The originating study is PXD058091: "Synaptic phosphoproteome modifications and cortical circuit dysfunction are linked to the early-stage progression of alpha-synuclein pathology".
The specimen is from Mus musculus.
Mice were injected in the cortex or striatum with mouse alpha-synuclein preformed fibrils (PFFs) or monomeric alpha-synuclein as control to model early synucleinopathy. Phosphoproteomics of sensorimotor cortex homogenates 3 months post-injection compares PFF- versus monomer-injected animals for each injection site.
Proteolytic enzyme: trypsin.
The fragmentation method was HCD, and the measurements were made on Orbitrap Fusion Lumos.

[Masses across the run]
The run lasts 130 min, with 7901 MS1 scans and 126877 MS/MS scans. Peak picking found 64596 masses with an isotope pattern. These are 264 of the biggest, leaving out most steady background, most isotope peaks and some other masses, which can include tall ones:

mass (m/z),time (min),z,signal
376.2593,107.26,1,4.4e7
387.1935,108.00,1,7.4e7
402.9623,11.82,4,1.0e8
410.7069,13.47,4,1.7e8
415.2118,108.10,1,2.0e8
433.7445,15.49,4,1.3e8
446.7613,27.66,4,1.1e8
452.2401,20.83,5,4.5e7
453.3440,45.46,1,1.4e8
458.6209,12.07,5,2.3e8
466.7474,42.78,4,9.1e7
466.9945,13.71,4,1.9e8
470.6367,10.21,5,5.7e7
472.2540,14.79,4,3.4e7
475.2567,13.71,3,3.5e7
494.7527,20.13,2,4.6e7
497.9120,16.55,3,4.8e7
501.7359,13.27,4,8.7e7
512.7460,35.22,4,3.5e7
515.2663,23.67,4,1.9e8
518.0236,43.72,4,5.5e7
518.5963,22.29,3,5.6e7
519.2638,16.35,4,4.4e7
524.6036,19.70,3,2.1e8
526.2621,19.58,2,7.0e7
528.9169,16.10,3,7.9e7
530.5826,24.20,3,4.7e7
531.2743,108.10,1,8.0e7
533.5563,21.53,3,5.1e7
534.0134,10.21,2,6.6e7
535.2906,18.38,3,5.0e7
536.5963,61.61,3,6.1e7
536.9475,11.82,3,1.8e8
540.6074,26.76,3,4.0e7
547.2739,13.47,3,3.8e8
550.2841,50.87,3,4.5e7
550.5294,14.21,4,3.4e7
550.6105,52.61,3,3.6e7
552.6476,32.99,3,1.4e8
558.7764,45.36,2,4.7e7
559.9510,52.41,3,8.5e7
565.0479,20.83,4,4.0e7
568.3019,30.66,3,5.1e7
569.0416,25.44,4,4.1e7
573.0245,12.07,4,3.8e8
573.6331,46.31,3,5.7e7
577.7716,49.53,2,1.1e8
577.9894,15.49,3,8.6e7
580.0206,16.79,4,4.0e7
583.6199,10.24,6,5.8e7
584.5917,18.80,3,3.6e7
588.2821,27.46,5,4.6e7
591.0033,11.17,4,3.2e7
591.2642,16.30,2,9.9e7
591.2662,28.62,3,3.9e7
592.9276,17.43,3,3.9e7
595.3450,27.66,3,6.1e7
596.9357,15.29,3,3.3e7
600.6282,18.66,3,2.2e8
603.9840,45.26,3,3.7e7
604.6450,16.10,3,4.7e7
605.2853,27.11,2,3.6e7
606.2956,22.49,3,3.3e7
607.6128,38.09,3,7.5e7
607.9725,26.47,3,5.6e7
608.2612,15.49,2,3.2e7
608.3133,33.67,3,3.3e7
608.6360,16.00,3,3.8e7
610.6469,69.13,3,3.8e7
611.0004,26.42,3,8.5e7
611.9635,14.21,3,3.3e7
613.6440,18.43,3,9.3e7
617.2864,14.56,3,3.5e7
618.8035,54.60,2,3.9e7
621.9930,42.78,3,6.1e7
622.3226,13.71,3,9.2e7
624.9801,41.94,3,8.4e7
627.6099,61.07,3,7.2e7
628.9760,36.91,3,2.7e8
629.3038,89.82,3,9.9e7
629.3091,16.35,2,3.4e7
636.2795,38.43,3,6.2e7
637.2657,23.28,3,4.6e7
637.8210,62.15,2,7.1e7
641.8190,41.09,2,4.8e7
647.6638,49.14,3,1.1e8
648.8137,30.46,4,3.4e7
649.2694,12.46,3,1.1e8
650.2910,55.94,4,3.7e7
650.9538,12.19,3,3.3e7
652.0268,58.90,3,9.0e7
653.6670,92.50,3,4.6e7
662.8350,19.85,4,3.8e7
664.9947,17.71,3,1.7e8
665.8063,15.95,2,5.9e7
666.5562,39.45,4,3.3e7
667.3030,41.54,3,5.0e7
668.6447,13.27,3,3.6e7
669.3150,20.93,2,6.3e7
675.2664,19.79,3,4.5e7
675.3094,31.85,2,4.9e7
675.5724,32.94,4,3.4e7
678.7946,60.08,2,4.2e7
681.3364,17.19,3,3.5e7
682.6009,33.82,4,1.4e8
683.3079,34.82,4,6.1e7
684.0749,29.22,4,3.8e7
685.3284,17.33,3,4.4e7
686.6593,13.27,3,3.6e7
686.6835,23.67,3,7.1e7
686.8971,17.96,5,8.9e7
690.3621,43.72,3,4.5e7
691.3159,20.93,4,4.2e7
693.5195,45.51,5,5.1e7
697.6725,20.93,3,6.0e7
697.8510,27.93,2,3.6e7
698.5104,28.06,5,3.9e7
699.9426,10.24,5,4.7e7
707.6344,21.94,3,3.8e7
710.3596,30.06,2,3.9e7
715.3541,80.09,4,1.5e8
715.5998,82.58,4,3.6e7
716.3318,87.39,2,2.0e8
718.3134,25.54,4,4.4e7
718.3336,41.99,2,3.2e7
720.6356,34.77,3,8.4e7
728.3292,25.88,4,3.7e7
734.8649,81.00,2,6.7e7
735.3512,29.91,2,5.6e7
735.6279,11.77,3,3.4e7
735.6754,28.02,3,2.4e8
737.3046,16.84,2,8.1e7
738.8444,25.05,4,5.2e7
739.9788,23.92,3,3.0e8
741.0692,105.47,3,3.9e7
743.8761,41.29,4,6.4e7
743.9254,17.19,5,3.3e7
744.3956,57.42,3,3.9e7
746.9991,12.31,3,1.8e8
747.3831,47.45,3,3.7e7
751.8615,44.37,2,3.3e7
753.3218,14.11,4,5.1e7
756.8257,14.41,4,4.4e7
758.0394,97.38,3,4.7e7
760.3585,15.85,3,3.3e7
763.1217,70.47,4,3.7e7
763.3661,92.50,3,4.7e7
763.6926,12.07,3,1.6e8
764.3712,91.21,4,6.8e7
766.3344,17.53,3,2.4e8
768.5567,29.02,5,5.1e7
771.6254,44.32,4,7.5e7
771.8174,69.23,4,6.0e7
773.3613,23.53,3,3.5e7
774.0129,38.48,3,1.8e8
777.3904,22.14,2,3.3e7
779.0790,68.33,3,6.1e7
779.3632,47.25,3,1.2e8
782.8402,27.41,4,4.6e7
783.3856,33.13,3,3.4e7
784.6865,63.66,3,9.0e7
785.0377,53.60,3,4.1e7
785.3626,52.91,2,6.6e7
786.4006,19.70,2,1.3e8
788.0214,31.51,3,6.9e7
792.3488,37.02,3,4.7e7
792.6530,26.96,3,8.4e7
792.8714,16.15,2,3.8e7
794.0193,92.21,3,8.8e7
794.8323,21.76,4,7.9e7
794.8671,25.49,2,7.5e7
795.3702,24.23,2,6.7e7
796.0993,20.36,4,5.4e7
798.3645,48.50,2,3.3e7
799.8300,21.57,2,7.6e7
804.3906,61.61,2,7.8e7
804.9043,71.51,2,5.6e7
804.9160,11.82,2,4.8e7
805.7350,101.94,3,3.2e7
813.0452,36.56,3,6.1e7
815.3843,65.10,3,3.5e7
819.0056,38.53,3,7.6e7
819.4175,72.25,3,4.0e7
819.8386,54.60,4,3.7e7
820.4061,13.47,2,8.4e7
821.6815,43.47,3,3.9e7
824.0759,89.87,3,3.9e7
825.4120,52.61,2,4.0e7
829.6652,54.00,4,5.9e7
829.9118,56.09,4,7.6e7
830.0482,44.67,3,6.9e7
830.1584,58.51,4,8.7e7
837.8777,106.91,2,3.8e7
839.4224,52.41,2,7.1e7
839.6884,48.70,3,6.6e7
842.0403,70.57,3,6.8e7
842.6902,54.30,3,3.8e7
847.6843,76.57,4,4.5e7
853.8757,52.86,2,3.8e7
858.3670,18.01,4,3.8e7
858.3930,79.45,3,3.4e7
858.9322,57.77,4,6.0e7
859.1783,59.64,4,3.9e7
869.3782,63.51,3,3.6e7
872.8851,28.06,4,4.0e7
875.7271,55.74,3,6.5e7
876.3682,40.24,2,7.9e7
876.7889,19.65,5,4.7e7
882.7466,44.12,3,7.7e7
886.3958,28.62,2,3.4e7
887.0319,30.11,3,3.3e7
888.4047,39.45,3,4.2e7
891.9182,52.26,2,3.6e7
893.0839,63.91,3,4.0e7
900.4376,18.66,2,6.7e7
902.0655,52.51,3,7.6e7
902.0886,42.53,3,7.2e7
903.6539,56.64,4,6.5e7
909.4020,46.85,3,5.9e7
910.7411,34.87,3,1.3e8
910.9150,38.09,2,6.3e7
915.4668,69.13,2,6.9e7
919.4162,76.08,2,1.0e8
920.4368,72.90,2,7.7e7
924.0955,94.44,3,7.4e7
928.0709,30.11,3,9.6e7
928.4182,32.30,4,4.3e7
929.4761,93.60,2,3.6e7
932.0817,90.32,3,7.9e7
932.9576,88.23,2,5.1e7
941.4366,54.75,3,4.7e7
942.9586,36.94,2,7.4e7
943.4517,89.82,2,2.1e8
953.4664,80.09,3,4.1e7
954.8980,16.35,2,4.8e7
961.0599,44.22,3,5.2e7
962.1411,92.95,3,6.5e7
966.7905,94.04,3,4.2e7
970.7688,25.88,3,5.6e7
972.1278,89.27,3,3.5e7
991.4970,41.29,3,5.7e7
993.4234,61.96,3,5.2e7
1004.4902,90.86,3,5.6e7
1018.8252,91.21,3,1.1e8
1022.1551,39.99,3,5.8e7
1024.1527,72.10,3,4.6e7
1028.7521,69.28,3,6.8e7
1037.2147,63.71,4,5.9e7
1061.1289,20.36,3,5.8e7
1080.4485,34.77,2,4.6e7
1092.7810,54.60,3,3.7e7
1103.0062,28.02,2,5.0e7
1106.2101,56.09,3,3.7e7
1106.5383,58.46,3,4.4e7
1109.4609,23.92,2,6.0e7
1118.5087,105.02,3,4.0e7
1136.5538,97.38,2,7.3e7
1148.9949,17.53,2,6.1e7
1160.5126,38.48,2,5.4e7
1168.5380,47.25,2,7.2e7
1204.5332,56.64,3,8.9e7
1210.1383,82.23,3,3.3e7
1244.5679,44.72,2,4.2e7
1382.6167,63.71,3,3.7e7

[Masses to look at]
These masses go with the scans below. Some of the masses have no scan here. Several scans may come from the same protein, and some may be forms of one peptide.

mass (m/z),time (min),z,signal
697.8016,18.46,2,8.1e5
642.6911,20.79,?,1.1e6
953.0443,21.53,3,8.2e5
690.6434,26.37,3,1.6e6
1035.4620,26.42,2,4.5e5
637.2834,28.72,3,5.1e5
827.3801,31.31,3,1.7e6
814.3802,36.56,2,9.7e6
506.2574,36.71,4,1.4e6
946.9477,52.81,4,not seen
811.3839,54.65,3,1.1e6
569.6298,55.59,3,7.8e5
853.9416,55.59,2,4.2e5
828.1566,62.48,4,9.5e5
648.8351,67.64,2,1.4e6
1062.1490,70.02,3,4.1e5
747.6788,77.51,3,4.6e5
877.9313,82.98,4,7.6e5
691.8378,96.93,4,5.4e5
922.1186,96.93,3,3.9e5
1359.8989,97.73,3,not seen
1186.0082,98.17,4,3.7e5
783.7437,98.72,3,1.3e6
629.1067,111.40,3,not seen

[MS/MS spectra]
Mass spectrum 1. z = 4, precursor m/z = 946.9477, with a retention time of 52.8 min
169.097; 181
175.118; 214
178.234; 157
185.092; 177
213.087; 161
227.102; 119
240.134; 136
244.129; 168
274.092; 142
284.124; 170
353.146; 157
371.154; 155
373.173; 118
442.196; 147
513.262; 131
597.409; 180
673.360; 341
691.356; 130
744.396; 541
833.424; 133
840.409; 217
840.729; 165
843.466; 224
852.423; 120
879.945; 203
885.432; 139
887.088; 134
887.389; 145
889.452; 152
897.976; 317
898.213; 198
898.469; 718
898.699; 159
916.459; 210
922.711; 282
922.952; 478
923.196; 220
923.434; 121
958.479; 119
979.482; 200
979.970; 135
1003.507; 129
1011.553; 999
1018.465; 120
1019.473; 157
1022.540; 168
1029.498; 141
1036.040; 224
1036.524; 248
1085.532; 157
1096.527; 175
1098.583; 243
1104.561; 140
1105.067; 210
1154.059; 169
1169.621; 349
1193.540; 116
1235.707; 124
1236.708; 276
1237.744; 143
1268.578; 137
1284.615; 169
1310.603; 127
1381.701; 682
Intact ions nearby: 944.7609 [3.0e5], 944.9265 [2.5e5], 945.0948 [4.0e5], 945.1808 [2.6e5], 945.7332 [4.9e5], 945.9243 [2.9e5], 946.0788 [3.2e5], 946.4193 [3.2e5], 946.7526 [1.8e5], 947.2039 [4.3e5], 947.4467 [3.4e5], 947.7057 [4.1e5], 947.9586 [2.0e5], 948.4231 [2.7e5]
Plausible peptides: {"SPLRT[+79.9663]S[+79.9663]INSLRSEHTN[+0.9840]GAALHPDASPAVAGSPAVSR": 0.45, "S[+79.9663]PLRTSINS[+79.9663]LRSEHTNGAALHPDASPAVAGSPAVSR with an M+1 precursor": 0.10, "S[+79.9663]PLRTS[+79.9663]INSLRSEHTNGAALHPDASPAVAGSPAVSR with an M+1 precursor": 0.05, "another sequence or form": 0.40}
Fragment assignments (first sequence): y1 = 175.118 | b2 = 185.092 | internal-PDA = 284.124 | internal-PDAS = 371.154 | y7 = 673.360 | y15++ = 691.356 | y8 = 744.396 | y9 = 843.466 | y11 = 1011.553 | b9-H3PO4 = 1018.465 | y12 = 1098.583 | y13 = 1169.621 | b21-H2O++ = 1193.540 | y15 = 1381.701

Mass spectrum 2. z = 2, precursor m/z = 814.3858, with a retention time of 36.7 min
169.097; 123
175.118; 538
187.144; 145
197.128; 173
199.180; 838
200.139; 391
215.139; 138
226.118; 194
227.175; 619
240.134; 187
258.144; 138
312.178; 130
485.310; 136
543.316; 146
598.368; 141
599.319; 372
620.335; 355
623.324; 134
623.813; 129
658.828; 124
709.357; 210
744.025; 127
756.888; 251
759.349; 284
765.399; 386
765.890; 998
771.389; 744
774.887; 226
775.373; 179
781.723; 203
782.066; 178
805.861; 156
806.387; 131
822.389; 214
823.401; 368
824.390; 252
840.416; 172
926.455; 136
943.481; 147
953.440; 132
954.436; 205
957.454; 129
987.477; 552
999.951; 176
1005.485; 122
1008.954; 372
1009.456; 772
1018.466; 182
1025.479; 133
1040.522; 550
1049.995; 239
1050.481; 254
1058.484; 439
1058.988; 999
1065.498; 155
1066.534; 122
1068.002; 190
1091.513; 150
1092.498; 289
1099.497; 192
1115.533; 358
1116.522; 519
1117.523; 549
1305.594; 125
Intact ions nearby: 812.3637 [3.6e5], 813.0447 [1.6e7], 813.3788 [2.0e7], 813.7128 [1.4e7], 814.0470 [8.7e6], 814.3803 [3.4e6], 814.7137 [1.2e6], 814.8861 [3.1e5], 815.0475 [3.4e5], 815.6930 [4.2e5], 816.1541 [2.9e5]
Plausible peptides: {"ITAKEFS[+79.9663]PSFQHR": 0.99}
Fragment assignments: y1 = 175.118 | a2 = 187.144 | b2-H2O = 197.128 | b2 = 215.139 | y2 = 312.178 | b5 = 543.316 | precursor-H3PO4++ = 765.399 | y6 = 771.389 | precursor-NH3++ = 805.861 | y7-H3PO4 = 840.416 | b9-H3PO4 = 943.481 | b8 = 954.436 | y8-H3PO4 = 987.477 | y9-H3PO4 = 1116.522 | y9-H3PO4 M+1 = 1117.523

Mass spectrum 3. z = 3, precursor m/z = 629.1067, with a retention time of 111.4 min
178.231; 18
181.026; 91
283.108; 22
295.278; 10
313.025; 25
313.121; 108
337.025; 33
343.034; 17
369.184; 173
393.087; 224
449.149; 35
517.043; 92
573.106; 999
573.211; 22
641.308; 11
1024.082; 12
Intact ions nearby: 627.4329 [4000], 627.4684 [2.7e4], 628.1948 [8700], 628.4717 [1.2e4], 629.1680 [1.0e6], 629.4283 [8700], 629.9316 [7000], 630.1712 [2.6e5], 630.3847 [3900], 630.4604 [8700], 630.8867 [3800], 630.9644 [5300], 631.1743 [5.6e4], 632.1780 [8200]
Plausible peptides: not identified

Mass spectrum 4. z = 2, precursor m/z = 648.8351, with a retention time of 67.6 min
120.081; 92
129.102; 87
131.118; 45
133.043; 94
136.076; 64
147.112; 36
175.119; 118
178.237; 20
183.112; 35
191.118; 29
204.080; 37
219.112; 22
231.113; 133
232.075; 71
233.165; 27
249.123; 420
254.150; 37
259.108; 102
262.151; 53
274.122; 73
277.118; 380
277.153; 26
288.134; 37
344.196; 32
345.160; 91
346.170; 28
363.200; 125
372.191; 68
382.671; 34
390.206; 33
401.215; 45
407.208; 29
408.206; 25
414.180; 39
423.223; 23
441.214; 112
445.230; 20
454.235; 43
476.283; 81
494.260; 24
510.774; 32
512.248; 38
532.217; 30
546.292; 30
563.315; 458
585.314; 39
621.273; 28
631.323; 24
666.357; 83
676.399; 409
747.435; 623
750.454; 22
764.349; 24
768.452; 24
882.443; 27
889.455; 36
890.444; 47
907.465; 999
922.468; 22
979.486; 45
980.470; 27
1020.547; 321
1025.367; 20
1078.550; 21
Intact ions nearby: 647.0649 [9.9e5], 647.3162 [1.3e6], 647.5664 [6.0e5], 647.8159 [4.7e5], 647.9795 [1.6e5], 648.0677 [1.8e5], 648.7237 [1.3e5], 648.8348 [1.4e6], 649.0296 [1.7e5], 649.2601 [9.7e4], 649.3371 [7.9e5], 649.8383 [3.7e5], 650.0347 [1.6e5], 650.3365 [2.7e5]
Plausible peptides: {"EFIC[+57.0215]ALSITSR": 0.99}
Fragment assignments: Imm-F = 120.081 | Imm-C(cam) = 133.043 | y1 = 175.119 | internal-C[+57.0215]A-CO = 204.080 | internal-C[+57.0215]A = 232.075 | a2 = 249.123 | b2-H2O = 259.108 | y2 = 262.151 | internal-IC[+57.0215] = 274.122 | b2 = 277.118 | internal-IC[+57.0215]A = 345.160 | y3-NH3 = 346.170 | y3 = 363.200 | b3-H2O = 372.191 | b3 = 390.206 | y8-H2O++ = 445.230 | y8++ = 454.235 | y4 = 476.283 | y9++ = 510.774 | b4-H2O = 532.217 | y5-NH3 = 546.292 | y5 = 563.315 | b5 = 621.273 | y6 = 676.399 | y7 = 747.435 | y8-H2O = 889.455 | y8-NH3 = 890.444 | y8 = 907.465 | y9 = 1020.547

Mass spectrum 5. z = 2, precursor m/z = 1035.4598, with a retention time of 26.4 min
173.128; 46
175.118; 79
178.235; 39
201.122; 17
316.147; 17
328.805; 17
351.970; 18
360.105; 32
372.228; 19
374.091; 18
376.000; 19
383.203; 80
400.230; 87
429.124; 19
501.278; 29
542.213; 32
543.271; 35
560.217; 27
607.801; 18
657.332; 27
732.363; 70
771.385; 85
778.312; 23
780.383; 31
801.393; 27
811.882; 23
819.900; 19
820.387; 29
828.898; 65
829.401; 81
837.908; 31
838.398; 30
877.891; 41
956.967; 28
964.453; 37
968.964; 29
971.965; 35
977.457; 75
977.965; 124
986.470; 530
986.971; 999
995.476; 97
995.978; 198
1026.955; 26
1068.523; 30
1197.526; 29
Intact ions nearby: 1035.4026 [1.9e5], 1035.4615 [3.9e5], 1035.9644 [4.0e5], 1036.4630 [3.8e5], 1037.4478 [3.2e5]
Plausible peptides: {"SIDDEVVEQRS[+79.9663]GSSTPQR": 0.90, "SIDDEVVEQRSGS[+79.9663]STPQR": 0.05}
Fragment assignments (first sequence): a2 = 173.128 | y1 = 175.118 | b2 = 201.122 | b3 = 316.147 | internal-DDE = 360.105 | y3-NH3 = 383.203 | y3 = 400.230 | y4 = 501.278 | b5-H2O = 542.213 | y10-H3PO4++ = 543.271 | b5 = 560.217 | y11-H3PO4++ = 607.801 | y6-H2O = 657.332 | y7 = 732.363 | y14-H3PO4++ = 771.385 | y8-H3PO4 = 801.393 | y14++ = 820.387 | y15-H3PO4++ = 828.898 | y15-H3PO4++ M+1 = 829.401 | y15++ = 877.891 | precursor-H3PO4++ = 986.470 | precursor-H3PO4++ M+1 = 986.971 | precursor-NH3++ = 1026.955

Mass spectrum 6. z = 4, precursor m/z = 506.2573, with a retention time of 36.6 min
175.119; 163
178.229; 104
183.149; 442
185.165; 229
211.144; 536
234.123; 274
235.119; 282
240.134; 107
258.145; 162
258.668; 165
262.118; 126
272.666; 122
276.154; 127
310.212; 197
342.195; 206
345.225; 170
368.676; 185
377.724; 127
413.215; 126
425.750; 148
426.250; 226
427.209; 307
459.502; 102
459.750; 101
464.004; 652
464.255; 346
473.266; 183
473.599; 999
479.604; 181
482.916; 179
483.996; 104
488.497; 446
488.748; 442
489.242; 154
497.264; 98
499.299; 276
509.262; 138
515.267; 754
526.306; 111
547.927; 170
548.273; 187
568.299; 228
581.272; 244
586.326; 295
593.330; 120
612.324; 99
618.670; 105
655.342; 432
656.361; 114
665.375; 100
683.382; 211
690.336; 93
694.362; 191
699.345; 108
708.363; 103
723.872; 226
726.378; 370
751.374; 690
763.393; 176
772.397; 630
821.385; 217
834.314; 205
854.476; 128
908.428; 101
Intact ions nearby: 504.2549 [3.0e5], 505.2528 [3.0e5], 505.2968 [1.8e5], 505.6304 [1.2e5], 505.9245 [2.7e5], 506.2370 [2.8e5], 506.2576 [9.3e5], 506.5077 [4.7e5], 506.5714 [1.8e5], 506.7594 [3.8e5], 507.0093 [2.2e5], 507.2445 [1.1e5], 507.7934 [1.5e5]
Plausible peptides: {"APLVPHSGS[+79.9663]IEKAEIHEK": 0.50, "APLVPHS[+79.9663]GSIEKAEIHEK": 0.40}
Fragment assignments (first sequence): y2-H2O = 258.145 | y2 = 276.154 | y3 = 413.215 | y17++++ = 488.497 | y17++++ M+1 = 488.748 | y4 = 526.306 | y14+++ = 547.927 | y5 = 655.342 | y6-H2O = 708.363 | y13-H3PO4++ = 723.872 | y6 = 726.378 | y14-H3PO4++ = 772.397 | y14++ = 821.385 | y7 = 854.476

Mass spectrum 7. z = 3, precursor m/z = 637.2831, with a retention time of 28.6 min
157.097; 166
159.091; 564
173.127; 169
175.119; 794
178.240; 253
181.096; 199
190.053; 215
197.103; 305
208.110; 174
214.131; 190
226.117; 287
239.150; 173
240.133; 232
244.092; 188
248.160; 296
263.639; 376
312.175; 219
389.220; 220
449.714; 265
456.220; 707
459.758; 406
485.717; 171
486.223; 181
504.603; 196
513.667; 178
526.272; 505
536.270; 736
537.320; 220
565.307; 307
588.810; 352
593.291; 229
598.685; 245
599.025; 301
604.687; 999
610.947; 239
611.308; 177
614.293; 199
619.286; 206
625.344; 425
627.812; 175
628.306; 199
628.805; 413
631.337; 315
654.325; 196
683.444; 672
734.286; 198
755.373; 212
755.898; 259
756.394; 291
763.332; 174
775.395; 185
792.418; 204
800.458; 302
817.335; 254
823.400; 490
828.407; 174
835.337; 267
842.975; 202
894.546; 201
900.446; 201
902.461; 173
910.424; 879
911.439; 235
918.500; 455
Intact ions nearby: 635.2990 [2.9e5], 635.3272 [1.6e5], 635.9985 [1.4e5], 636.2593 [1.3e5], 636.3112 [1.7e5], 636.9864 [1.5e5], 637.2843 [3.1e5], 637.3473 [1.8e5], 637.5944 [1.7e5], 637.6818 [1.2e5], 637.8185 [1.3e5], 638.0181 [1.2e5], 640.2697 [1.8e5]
Plausible peptides: {"RTES[+79.9663]PTTFSWTSHHR": 0.90, "RT[+79.9663]ESPTTFSWTSHHR": 0.05}
Fragment assignments (first sequence): Imm-W = 159.091 | y1 = 175.119 | y2 = 312.175 | b4-H3PO4 = 456.220 | y4 = 536.270 | b6-H3PO4 = 654.325 | b6-H2O = 734.286 | b7-H3PO4 = 755.373 | y6 = 823.400 | b7-H2O = 835.337 | y7 = 910.424

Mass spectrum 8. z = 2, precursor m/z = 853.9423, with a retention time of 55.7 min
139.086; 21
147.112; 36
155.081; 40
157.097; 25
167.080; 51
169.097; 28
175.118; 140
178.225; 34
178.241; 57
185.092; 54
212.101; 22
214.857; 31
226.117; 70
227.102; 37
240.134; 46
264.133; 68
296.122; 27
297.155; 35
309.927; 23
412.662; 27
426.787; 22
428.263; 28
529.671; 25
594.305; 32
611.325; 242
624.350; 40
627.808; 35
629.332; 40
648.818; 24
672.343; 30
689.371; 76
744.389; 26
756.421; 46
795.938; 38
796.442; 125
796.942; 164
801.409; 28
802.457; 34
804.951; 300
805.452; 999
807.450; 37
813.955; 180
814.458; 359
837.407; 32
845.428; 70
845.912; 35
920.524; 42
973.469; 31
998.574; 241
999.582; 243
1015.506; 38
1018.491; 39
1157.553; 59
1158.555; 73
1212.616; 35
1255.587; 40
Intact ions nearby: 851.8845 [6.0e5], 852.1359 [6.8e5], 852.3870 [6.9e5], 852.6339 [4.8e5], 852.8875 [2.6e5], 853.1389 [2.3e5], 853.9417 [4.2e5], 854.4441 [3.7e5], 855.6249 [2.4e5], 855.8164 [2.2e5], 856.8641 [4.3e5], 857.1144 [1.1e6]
Plausible peptides: {"RLASNS[+79.9663]PVLPQAFAR": 0.90}
Fragment assignments: y1 = 175.118 | internal-PQA = 297.155 | b4 = 428.263 | b6-H3PO4 = 611.325 | b12-H2O++ = 648.818 | y6-NH3 = 672.343 | y6 = 689.371 | y7 = 802.457 | precursor-H3PO4++ = 804.951 | b8-H3PO4 = 807.450 | precursor-NH3++ = 845.428 | b9-H3PO4 = 920.524 | y9 = 998.574 | y9 M+1 = 999.582 | b9 = 1018.491

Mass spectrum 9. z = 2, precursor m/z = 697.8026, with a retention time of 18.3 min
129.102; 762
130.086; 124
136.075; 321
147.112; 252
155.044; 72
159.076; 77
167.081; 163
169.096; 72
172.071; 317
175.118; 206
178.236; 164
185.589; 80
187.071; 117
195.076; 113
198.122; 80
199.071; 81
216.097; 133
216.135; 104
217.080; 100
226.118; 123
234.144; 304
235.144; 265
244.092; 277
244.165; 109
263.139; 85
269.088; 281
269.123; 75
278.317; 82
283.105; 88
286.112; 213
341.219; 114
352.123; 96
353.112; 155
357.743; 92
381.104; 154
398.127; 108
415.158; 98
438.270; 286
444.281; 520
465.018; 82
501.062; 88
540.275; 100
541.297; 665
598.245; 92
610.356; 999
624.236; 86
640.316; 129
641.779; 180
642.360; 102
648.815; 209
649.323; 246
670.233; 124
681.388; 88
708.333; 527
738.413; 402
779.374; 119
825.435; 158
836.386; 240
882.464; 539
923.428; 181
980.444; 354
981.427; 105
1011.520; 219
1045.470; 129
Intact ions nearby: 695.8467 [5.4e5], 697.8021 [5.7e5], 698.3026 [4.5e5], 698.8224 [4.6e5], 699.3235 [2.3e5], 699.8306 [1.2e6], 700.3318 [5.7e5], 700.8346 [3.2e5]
Plausible peptides: {"GNNEGSGAPS[+79.9663]PLSK": 0.99}
Fragment assignments: y1-H2O = 129.102 | y1-NH3 = 130.086 | y1 = 147.112 | b2-NH3 = 155.044 | internal-EG-CO = 159.076 | internal-AP = 169.096 | b2 = 172.071 | internal-EG = 187.071 | internal-SGA = 216.097 | y2-H2O = 216.135 | internal-GAP = 226.118 | y2 = 234.144 | internal-NE = 244.092 | b3-NH3 = 269.088 | b3 = 286.112 | b4-NH3 = 398.127 | b4 = 415.158 | y4 = 444.281 | y6-H3PO4 = 610.356 | precursor-H3PO4++ = 648.815 | b8-NH3 = 670.233 | y7-H3PO4 = 681.388 | y6 = 708.333 | y8-H3PO4 = 738.413 | y7 = 779.374 | y9-H3PO4 = 825.435 | y8 = 836.386 | y10-H3PO4 = 882.464 | y9 = 923.428 | y10 = 980.444 | y11-H3PO4 = 1011.520

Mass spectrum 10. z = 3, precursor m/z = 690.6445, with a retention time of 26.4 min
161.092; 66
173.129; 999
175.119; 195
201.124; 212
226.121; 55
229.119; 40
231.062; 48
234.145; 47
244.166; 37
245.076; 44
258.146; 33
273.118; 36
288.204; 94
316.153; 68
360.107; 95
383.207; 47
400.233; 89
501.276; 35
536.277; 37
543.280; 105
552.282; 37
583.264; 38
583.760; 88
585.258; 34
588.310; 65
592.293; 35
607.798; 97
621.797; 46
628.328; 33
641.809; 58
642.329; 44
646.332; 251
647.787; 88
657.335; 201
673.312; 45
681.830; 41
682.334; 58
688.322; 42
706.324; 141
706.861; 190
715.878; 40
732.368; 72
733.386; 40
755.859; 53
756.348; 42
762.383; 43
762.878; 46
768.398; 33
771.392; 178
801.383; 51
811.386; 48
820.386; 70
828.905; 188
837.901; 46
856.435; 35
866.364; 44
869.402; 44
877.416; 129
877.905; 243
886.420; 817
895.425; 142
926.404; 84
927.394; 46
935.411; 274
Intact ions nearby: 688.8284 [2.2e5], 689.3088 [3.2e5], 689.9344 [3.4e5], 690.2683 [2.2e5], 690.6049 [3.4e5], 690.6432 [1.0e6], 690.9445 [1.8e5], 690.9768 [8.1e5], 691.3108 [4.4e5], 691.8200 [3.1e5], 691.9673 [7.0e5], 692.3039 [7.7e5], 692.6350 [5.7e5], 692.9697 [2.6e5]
Same neutral mass as scan 5, in a different charge state and at about the same time. Recurring here: that scan's b2, b3, y1, y3, y4, y7, y14++ and y15++.
Plausible peptides: {"SIDDEVVEQRS[+79.9663]GSSTPQR": 0.95}
Fragment assignments: a2 = 173.129 | y1 = 175.119 | b2 = 201.124 | internal-PQ = 226.121 | internal-ID = 229.119 | internal-DD = 231.062 | internal-DE = 245.076 | b3 = 316.153 | internal-DDE = 360.107 | y3-NH3 = 383.207 | y3 = 400.233 | y4 = 501.276 | y10-H3PO4++ = 543.280 | y10-H2O++ = 583.264 | y10-NH3++ = 583.760 | y5 = 588.310 | y11-H3PO4++ = 607.798 | y11-H2O++ = 647.787 | y6-H2O = 657.335 | y12++ = 706.324 | y13-H3PO4++ = 706.861 | y7 = 732.368 | y13++ = 755.859 | y14-H3PO4++ = 771.392 | y8-H3PO4 = 801.383 | y14-H2O++ = 811.386 | y14++ = 820.386 | y15-H3PO4++ = 828.905 | b8-H2O = 869.402 | y15++ = 877.905 | y16-H3PO4++ = 886.420 | y16-H2O++ = 926.404 | y16++ = 935.411

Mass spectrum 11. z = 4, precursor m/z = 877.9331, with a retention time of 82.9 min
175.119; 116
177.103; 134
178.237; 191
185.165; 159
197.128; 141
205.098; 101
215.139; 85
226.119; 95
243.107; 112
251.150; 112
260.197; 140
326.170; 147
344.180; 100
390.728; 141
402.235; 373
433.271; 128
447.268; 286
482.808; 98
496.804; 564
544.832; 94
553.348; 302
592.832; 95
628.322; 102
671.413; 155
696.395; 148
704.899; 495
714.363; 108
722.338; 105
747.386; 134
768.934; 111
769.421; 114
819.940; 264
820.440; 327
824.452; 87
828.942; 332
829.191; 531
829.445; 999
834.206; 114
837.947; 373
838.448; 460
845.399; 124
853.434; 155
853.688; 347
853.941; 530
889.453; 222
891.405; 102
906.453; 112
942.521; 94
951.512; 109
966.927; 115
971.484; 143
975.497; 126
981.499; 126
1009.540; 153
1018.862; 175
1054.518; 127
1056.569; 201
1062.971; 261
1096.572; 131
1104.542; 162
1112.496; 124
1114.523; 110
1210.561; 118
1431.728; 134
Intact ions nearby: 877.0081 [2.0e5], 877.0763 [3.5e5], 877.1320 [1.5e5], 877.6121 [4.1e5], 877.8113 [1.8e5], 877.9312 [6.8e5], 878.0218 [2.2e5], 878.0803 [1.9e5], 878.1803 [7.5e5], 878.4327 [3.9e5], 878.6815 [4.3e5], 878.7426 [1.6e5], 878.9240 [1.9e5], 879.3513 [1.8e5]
Plausible peptides: {"RRPTPATLVLTSDQS[+79.9663]S[+79.9663]PEIDEDRIPNSLLK": 0.90}
Fragment assignments: y2 = 260.197 | b7++ = 390.728 | b8++ = 447.268 | b9++ = 496.804 | b10-NH3++ = 544.832 | b10++ = 553.348 | y10++ = 592.832 | y6 = 671.413 | b13-NH3++ = 696.395 | b13++ = 704.899 | b14++ = 768.934 | y14++ = 819.940 | y14++ M+1 = 820.440 | precursor-H3PO4++++ = 853.434 | precursor-H3PO4++++ M+1 = 853.688 | precursor-H3PO4++++ M+2 = 853.941

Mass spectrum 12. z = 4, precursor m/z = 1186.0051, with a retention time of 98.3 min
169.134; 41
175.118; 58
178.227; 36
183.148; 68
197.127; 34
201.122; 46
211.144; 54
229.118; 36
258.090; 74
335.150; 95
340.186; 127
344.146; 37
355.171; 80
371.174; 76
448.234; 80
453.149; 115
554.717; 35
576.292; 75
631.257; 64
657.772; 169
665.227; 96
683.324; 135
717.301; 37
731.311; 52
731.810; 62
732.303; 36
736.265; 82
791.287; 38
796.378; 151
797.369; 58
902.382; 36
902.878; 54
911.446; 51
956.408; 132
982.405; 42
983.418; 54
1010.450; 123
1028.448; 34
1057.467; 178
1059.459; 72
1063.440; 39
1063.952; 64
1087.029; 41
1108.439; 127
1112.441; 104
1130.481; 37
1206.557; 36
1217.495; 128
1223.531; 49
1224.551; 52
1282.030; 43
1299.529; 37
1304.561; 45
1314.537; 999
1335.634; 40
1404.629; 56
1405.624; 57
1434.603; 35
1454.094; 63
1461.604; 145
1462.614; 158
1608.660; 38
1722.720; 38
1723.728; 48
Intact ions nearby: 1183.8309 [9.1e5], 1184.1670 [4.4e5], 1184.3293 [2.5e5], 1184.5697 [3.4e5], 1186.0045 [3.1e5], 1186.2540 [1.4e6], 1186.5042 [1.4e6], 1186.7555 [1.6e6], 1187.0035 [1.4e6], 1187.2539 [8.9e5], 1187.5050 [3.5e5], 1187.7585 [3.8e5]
Plausible peptides: {"[+42.0106]-SRS[+79.9663]PDAKEDPVEC[+57.0215]PLC[+57.0215]MEPLEIDDINFFPC[+57.0215]TC[+57.0215]GYQIC[+57.0215]R": 0.85, "[+42.0106]-S[+79.9663]RSPDAKEDPVEC[+57.0215]PLC[+57.0215]MEPLEIDDINFFPC[+57.0215]TC[+57.0215]GYQIC[+57.0215]R": 0.10}
Fragment assignments (first sequence): internal-PV-CO = 169.134 | y1 = 175.118 | internal-PL-CO = 183.148 | internal-PV = 197.127 | internal-VE-CO = 201.122 | internal-PL = 211.144 | internal-VE = 229.118 | internal-C[+57.0215]P = 258.090 | y2 = 335.150 | internal-EPL = 340.186 | internal-IDD = 344.146 | b3-H3PO4 = 355.171 | internal-C[+57.0215]PL = 371.174 | y3 = 448.234 | b3 = 453.149 | b9++ = 554.717 | y4 = 576.292 | internal-PLC[+57.0215]ME = 631.257 | y10++ = 657.772 | b5 = 665.227 | internal-PLEIDD = 683.324 | b12++ = 717.301 | y11++ = 731.311 | y11++ M+1 = 731.810 | b6 = 736.265 | y6 = 796.378 | b15++ = 902.382 | b15++ M+1 = 902.878 | y7 = 956.408 | b16++ = 982.405 | b9-H3PO4 = 1010.450 | y8 = 1057.467 | b18-H3PO4++ = 1063.440 | b9 = 1108.439 | b18++ = 1112.441 | y9 = 1217.495 | b21++ = 1282.030 | b11 = 1304.561 | y10 = 1314.537 | y11 = 1461.604 | y11 M+1 = 1462.614 | y12 = 1608.660 | y13 = 1722.720 | y13 M+1 = 1723.728

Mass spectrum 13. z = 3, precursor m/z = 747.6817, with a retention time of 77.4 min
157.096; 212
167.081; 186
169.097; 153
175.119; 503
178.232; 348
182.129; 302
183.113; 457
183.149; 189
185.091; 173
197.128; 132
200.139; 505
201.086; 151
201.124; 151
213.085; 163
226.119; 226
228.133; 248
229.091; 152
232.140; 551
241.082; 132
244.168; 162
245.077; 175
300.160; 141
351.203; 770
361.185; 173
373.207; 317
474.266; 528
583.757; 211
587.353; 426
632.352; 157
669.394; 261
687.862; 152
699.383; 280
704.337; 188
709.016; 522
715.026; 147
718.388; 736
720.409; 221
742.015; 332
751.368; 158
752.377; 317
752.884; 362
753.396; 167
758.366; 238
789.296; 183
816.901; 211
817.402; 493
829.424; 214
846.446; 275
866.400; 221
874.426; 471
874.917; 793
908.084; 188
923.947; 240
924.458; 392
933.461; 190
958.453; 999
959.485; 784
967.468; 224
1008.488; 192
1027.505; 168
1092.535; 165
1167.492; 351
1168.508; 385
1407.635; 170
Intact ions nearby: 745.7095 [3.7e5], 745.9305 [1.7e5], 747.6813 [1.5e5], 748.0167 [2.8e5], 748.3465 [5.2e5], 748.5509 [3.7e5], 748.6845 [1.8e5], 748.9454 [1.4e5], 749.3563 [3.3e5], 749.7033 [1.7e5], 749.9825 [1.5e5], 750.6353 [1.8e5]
Plausible peptides: {"QVS[+79.9663]VDEERSGDIQMLLEGR": 0.99}
Fragment assignments: y1 = 175.119 | a2 = 200.139 | b2 = 228.133 | y2 = 232.140 | y3 = 361.185 | y4 = 474.266 | y5 = 587.353 | y12++ = 687.862 | precursor-H3PO4+++ = 715.026 | y6 = 718.388 | y13++ = 752.377 | y13++ M+1 = 752.884 | y14++ = 816.901 | y7-NH3 = 829.424 | y7 = 846.446 | y15++ = 874.426 | y16++ = 923.947 | y17-H3PO4++ = 958.453

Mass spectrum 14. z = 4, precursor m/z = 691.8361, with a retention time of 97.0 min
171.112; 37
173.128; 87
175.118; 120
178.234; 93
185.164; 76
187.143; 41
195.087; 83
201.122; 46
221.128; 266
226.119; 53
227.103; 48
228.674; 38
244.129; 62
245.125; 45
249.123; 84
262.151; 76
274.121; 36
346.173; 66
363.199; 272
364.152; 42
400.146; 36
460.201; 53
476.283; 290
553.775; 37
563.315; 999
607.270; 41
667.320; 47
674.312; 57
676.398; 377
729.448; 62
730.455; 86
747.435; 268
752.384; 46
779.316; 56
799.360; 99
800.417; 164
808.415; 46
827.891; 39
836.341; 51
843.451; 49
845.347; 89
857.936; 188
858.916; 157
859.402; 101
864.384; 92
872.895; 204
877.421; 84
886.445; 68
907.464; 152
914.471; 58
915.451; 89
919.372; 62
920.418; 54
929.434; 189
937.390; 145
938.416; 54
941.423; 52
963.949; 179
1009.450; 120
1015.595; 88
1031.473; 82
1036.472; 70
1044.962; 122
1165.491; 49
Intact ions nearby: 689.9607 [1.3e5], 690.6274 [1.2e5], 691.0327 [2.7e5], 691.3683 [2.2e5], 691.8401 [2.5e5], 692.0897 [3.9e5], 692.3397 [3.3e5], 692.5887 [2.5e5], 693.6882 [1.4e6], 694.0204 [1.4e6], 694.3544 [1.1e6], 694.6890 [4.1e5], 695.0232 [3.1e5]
Relative to scan 4, the neutral mass is about 1467.66 Da heavier. The peaks in common include scan 4's y1, y2, y3, y4, y5, y6, y7 and y8.
Plausible peptides: {"TFDKN[+0.9840]GDGTIDFREFIC[+57.0215]ALSITSR": 0.98}
Fragment assignments: internal-LS-CO = 173.128 | y1 = 175.118 | internal-LS = 201.122 | a2 = 221.128 | internal-DK = 244.129 | y2-NH3 = 245.125 | b2 = 249.123 | y2 = 262.151 | internal-IC[+57.0215] = 274.121 | y3-NH3 = 346.173 | y3 = 363.199 | b3 = 364.152 | y4 = 476.283 | y5 = 563.315 | b5 = 607.270 | y6 = 676.398 | y7 = 747.435 | b7 = 779.316 | b14++ = 799.360 | y13++ = 800.417 | b8 = 836.341 | y14++ = 857.936 | b15-NH3++ = 864.384 | b15++ = 872.895 | y8 = 907.464 | y15++ = 914.471 | b9-H2O = 919.372 | b16++ = 929.434 | b9 = 937.390 | b17++ = 1009.450 | b18++ = 1044.962 | b11 = 1165.491

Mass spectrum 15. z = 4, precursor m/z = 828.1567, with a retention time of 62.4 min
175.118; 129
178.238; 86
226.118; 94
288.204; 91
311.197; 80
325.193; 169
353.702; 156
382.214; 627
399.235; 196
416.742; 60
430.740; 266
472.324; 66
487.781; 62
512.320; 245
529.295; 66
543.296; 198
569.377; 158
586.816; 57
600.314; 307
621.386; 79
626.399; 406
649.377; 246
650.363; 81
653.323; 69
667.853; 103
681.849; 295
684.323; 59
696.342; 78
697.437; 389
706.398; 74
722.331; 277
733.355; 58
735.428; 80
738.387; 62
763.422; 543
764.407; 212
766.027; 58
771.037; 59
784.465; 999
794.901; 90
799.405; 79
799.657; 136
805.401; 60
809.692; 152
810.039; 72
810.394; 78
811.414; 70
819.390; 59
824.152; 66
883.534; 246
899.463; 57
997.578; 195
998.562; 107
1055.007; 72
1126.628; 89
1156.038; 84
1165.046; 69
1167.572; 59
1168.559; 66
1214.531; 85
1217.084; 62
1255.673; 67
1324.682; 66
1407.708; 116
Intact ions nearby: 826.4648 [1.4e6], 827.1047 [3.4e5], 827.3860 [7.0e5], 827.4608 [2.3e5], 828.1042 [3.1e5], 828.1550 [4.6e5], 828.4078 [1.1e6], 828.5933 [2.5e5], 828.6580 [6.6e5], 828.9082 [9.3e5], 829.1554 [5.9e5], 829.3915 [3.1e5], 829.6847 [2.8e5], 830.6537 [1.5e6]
Plausible peptides: {"RLEIHGGPPQNYISSHTS[+79.9663]EENVSAGPAILR": 0.60, "RLEIHGGPPQNYISS[+79.9663]HTSEENVSAGPAILR": 0.20, "RLEIHGGPPQNYIS[+79.9663]SHTSEENVSAGPAILR": 0.10, "RLEIHGGPPQNYISSHT[+79.9663]SEENVSAGPAILR": 0.10}
Fragment assignments (first sequence): y1 = 175.118 | internal-PQ = 226.118 | y2 = 288.204 | b5++ = 325.193 | b6++ = 353.702 | b7++ = 382.214 | b3 = 399.235 | b8++ = 430.740 | y4 = 472.324 | b4 = 512.320 | b10++ = 543.296 | y5 = 569.377 | b11++ = 600.314 | a5 = 621.386 | y6 = 626.399 | b5 = 649.377 | b12++ = 681.849 | y7 = 697.437 | b6 = 706.398 | a7 = 735.428 | b13++ = 738.387 | b7 = 763.422 | y8 = 784.465 | b21+++ = 809.692 | y9 = 883.534 | y10 = 997.578 | y11 = 1126.628 | b21-H3PO4++ = 1165.046 | y12 = 1255.673 | y13-H3PO4 = 1324.682

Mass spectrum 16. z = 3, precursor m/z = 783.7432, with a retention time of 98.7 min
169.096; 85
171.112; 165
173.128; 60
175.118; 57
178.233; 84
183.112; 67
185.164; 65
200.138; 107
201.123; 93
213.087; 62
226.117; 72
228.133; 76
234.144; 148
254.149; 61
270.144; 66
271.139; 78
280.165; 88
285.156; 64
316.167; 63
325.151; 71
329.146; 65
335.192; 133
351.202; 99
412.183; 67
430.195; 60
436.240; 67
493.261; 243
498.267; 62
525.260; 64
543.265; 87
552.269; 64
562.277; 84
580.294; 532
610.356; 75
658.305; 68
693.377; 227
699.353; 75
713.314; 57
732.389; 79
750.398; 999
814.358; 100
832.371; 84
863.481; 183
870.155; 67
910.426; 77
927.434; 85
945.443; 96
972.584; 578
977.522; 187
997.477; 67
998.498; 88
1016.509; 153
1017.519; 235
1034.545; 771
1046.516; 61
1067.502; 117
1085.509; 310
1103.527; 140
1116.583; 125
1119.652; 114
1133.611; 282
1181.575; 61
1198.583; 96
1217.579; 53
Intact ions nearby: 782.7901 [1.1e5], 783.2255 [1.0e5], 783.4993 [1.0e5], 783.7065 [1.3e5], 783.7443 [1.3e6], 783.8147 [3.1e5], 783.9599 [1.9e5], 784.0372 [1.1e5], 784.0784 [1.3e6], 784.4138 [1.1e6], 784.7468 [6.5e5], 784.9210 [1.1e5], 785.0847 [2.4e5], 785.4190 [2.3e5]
Plausible peptides: {"GLGSDLDSSLASLVGNLGISGTTSK": 0.99}
Fragment assignments: b2 = 171.112 | internal-SL-CO = 173.128 | internal-SL-H2O = 183.112 | a3 = 200.138 | internal-SL = 201.123 | b3 = 228.133 | y2 = 234.144 | internal-VGN = 271.139 | internal-GNL = 285.156 | y3 = 335.192 | b5-H2O = 412.183 | b5 = 430.195 | y4 = 436.240 | y5 = 493.261 | b6-H2O = 525.260 | y6-H2O = 562.277 | y6 = 580.294 | b7 = 658.305 | y7 = 693.377 | y8-H2O = 732.389 | y8 = 750.398 | b9-H2O = 814.358 | b9 = 832.371 | y9 = 863.481 | b10-H2O = 927.434 | b10 = 945.443 | y10 = 977.522 | y11-NH3 = 1017.519 | y11 = 1034.545 | b12-H2O = 1085.509 | b12 = 1103.527 | y12-NH3 = 1116.583 | y12 = 1133.611 | b13-H2O = 1198.583

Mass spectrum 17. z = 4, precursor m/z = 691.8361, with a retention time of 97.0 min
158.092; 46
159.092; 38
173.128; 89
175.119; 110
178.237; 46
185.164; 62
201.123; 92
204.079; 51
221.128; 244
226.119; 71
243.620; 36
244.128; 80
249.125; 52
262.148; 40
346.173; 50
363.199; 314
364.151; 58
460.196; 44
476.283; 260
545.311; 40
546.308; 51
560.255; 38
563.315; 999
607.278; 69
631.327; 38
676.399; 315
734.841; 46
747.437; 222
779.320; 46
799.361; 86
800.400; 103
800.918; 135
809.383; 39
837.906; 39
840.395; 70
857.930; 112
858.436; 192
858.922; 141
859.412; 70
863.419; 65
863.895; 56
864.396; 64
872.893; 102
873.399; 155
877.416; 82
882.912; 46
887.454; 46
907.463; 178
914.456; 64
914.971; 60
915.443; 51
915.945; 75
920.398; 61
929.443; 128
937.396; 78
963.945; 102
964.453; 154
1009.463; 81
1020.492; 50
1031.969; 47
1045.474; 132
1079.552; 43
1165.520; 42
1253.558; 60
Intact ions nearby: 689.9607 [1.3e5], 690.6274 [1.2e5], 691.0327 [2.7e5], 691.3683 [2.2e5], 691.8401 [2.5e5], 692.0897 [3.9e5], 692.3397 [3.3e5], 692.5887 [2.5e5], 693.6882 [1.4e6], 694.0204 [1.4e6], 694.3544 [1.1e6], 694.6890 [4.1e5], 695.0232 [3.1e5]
The same precursor as scan 14 and at about the same time. Recurring here: that scan's y2, y3, y4, y5, y6, y7, y8 and y14++.
Plausible peptides: {"TFDKN[+0.9840]GDGTIDFREFIC[+57.0215]ALSITSR": 0.98}
Fragment assignments: y1-NH3 = 158.092 | internal-LS-CO = 173.128 | y1 = 175.119 | internal-LS = 201.123 | a2 = 221.128 | internal-DK = 244.128 | b2 = 249.125 | y2 = 262.148 | y3-NH3 = 346.173 | y3 = 363.199 | b3 = 364.151 | b9-H2O++ = 460.196 | y4 = 476.283 | y5-H2O = 545.311 | internal-REFI = 546.308 | y5 = 563.315 | b5 = 607.278 | y6 = 676.399 | b13++ = 734.841 | y7 = 747.437 | b7 = 779.320 | b14++ = 799.361 | y14++ = 857.930 | y14++ M+1 = 858.436 | b15-H2O++ = 863.895 | b15-NH3++ = 864.396 | b15++ = 872.893 | b15++ M+1 = 873.399 | y8 = 907.463 | b16++ = 929.443 | b9 = 937.396 | b17++ = 1009.463 | y19++ = 1079.552 | b11 = 1165.520

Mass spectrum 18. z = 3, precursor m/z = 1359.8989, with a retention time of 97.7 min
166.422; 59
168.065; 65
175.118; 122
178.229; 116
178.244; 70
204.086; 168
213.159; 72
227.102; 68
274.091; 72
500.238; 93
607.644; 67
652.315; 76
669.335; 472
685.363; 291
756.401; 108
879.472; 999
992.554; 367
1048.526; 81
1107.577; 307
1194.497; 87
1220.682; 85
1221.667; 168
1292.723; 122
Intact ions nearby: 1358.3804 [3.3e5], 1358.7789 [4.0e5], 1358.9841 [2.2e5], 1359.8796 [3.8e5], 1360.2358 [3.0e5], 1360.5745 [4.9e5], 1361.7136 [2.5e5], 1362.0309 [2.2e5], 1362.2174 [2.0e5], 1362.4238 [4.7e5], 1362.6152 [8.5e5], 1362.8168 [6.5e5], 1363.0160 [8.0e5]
Plausible peptides: unidentified

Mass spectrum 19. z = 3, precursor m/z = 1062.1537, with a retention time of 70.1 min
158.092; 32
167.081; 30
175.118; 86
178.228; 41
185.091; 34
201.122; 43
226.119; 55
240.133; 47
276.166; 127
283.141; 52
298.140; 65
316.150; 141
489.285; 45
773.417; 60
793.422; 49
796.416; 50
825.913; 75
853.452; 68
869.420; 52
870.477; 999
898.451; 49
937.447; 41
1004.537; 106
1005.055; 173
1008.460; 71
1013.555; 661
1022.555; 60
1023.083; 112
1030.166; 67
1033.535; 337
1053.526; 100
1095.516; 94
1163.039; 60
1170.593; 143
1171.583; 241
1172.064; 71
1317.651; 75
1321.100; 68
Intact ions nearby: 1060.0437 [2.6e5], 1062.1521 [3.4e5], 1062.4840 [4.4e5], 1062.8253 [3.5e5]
Plausible peptides: {"ISDLGNKTS[+79.9663]PMSHSFANFHYPGVQNLSR": 0.60, "ISDLGNKTSPMS[+79.9663]HSFANFHYPGVQNLSR": 0.10, "ISDLGNKT[+79.9663]SPMSHSFANFHYPGVQNLSR": 0.10, "another sequence or form": 0.20}
Fragment assignments (first sequence): y1-NH3 = 158.092 | y1 = 175.118 | b2 = 201.122 | b3-H2O = 298.140 | b3 = 316.150 | y4 = 489.285 | y7 = 773.417 | y8-NH3 = 853.452 | y8 = 870.477 | b9-H3PO4 = 898.451 | y16++ = 937.447 | y9 = 1033.535 | y10 = 1170.593 | y11 = 1317.651

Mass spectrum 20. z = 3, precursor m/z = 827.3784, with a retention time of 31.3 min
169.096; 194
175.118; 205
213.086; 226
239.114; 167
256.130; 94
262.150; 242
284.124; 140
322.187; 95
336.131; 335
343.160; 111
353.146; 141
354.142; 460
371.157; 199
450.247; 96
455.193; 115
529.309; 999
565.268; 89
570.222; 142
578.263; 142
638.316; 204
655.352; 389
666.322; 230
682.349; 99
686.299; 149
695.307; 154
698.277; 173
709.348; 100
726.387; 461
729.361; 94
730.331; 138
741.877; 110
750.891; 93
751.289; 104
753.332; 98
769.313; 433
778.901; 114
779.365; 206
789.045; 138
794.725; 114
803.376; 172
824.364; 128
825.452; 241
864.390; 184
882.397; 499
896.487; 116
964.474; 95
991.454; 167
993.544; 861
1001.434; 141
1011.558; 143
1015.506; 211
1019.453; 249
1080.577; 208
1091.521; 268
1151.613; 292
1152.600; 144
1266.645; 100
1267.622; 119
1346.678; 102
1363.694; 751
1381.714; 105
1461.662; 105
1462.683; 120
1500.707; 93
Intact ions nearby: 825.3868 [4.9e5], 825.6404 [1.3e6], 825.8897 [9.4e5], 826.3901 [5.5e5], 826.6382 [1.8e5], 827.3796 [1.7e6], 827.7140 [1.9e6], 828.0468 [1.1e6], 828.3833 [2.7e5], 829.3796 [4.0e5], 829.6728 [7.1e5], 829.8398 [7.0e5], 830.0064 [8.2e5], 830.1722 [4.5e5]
Plausible peptides: {"SEHTN[+0.9840]GAALHPDASPAVAGS[+79.9663]PAVSR": 0.90}
Fragment assignments: internal-PA = 169.096 | y1 = 175.118 | internal-PD = 213.086 | internal-HT = 239.114 | internal-ASP = 256.130 | y2 = 262.150 | internal-PDA = 284.124 | internal-ALH = 322.187 | b3-H2O = 336.131 | b3 = 354.142 | internal-PDAS = 371.157 | b4 = 455.193 | y5 = 529.309 | b5 = 570.222 | y7-H3PO4 = 655.352 | y15-H3PO4++ = 682.349 | b14-H2O++ = 686.299 | b14++ = 695.307 | b7 = 698.277 | y8-H3PO4 = 726.387 | y16-H3PO4++ = 750.891 | b8-H2O = 751.289 | y7 = 753.332 | b8 = 769.313 | b16++ = 779.365 | precursor-H3PO4+++ = 794.725 | y8 = 824.364 | y9-H3PO4 = 825.452 | b18++ = 864.390 | b9 = 882.397 | y10-H3PO4 = 896.487 | y21-H3PO4++ = 964.474 | a10 = 991.454 | y11-H3PO4 = 993.544 | b10-H2O = 1001.434 | b10 = 1019.453 | y12-H3PO4 = 1080.577 | y11 = 1091.521 | y13-H3PO4 = 1151.613 | y14-H3PO4 = 1266.645 | y15-H3PO4 = 1363.694 | y15 = 1461.662

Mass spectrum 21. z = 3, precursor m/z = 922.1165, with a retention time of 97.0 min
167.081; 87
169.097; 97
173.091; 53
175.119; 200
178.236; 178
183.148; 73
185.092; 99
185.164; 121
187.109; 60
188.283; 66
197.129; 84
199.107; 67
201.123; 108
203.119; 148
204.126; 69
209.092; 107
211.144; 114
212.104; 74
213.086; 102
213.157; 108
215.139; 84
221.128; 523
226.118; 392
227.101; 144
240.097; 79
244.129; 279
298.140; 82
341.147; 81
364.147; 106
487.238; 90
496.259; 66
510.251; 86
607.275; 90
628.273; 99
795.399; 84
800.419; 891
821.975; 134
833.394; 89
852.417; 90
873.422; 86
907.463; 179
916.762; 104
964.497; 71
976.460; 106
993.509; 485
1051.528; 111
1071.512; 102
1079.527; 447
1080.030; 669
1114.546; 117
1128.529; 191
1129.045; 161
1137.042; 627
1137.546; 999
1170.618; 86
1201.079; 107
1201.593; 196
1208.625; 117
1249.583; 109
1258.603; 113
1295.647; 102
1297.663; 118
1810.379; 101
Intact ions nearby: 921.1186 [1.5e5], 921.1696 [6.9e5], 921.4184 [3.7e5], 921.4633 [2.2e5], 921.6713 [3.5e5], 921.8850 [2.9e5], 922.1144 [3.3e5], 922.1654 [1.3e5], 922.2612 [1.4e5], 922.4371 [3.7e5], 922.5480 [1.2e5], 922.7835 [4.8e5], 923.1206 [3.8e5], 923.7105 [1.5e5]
Same neutral mass as scan 14, at another charge and at about the same time. The peaks in common include that scan's b3, b5, y1, y8 and y13++.
Plausible peptides: {"TFDKN[+0.9840]GDGTIDFREFIC[+57.0215]ALSITSR": 0.90}
Fragment assignments: y1 = 175.119 | a2 = 221.128 | b3 = 364.147 | b5 = 607.275 | y13++ = 800.419 | y8 = 907.463 | y17++ = 993.509 | y19++ = 1079.527 | y19++ M+1 = 1080.030 | y20-NH3++ = 1128.529 | y20++ = 1137.042 | y20++ M+1 = 1137.546 | y21++ = 1201.079 | b21++ = 1201.593 | y22-H2O++ = 1249.583 | y22++ = 1258.603

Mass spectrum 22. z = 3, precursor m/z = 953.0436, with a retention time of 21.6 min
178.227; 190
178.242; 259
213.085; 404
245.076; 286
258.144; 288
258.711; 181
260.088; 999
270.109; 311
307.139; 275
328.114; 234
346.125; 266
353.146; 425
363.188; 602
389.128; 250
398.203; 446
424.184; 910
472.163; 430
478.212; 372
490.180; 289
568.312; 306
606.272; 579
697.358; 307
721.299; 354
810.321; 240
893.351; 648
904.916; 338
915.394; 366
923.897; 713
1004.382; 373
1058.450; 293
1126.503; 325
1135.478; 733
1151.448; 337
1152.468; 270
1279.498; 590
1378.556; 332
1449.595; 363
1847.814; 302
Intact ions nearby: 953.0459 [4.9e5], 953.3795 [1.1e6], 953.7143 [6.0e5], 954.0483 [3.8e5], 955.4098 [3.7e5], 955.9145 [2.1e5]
Plausible peptides: {"SGDETPGS[+79.9663]EAPGDKAVEEQGDDQDSEK": 0.99}
Fragment assignments: internal-DE = 245.076 | y2-H2O = 258.144 | b3 = 260.088 | internal-PGD = 270.109 | internal-DET-H2O = 328.114 | internal-DET = 346.125 | y3 = 363.188 | b4 = 389.128 | internal-PGDK = 398.203 | b5-H2O = 472.163 | y4 = 478.212 | b5 = 490.180 | internal-PGDKAV = 568.312 | y5 = 606.272 | y6 = 721.299 | y8 = 893.351 | y17-NH3++ = 915.394 | y17++ = 923.897 | y9-NH3 = 1004.382 | y20-H3PO4++ = 1058.450 | y22-H3PO4++ = 1135.478 | y11 = 1279.498 | y12 = 1378.556 | y13 = 1449.595

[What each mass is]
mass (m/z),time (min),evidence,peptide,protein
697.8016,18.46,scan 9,GNNEGSGAPS[+79.9663]PLSK,Snap91
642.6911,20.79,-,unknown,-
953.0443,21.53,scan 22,SGDETPGS[+79.9663]EAPGDKAVEEQGDDQDSEK,Hnrnpul2
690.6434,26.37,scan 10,SIDDEVVEQRS[+79.9663]GSSTPQR,Prkaa2
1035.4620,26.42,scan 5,SIDDEVVEQRS[+79.9663]GSSTPQR (site uncertain),Prkaa2
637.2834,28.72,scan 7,RTES[+79.9663]PTTFSWTSHHR (site uncertain),Jph3
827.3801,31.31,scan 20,SEHTN[+0.9840]GAALHPDASPAVAGS[+79.9663]PAVSR,Jph3
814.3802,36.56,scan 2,ITAKEFS[+79.9663]PSFQHR,Jph3
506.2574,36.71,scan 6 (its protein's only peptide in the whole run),APLVPHSGS[+79.9663]IEKAEIHEK (site uncertain),Znf830 (rests on one peptide)
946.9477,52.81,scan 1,SPLRT[+79.9663]S[+79.9663]INSLRSEHTN[+0.9840]GAALHPDASPAVAGSPAVSR (only a guess),"Jph3, if the peptide is right"
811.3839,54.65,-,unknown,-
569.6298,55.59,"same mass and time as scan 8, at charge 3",RLASNS[+79.9663]PVLPQAFAR,Psmd9
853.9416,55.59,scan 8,RLASNS[+79.9663]PVLPQAFAR,Psmd9
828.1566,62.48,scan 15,RLEIHGGPPQNYISSHTS[+79.9663]EENVSAGPAILR (site uncertain),Dmxl1
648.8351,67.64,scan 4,EFIC[+57.0215]ALSITSR,Vsnl1
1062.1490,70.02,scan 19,ISDLGNKTS[+79.9663]PMSHSFANFHYPGVQNLSR (site uncertain),Wdr47
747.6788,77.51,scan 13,QVS[+79.9663]VDEERSGDIQMLLEGR,Jph3
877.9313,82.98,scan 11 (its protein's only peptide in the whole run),RRPTPATLVLTSDQS[+79.9663]S[+79.9663]PEIDEDRIPNSLLK,Ppp1r1a (rests on one peptide)
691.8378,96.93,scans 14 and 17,TFDKN[+0.9840]GDGTIDFREFIC[+57.0215]ALSITSR,Vsnl1
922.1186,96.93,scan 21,TFDKN[+0.9840]GDGTIDFREFIC[+57.0215]ALSITSR,Vsnl1
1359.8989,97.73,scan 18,unknown,-
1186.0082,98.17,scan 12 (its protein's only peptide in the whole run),[+42.0106]-SRS[+79.9663]PDAKEDPVEC[+57.0215]PLC[+57.0215]MEPLEIDDINFFPC[+57.0215]TC[+57.0215]GYQIC[+57.0215]R (site uncertain),Cnot4 (rests on one peptide)
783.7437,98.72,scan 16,GLGSDLDSSLASLVGNLGISGTTSK,Snap91
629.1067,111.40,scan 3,unknown,-

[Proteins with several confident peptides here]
- Scans 2, 7, 13 and 20: 4 peptides of Junctophilin-3 (Jph3, Q9ET77). These scans cover residues 169-193, 414-426, 504-522 and 575-589 of its 744 residues. Scan 1 may belong here too.
- Scans 4, 14, 17 and 21: 2 peptides of Visinin-like protein 1 (Vsnl1, P62761). These scans cover residues 71-94 of its 191 residues.
- Scans 9 and 16: 2 peptides of Clathrin coat assembly protein AP180 (Snap91, Q61548). These scans cover residues 291-304 and 750-774 of its 901 residues.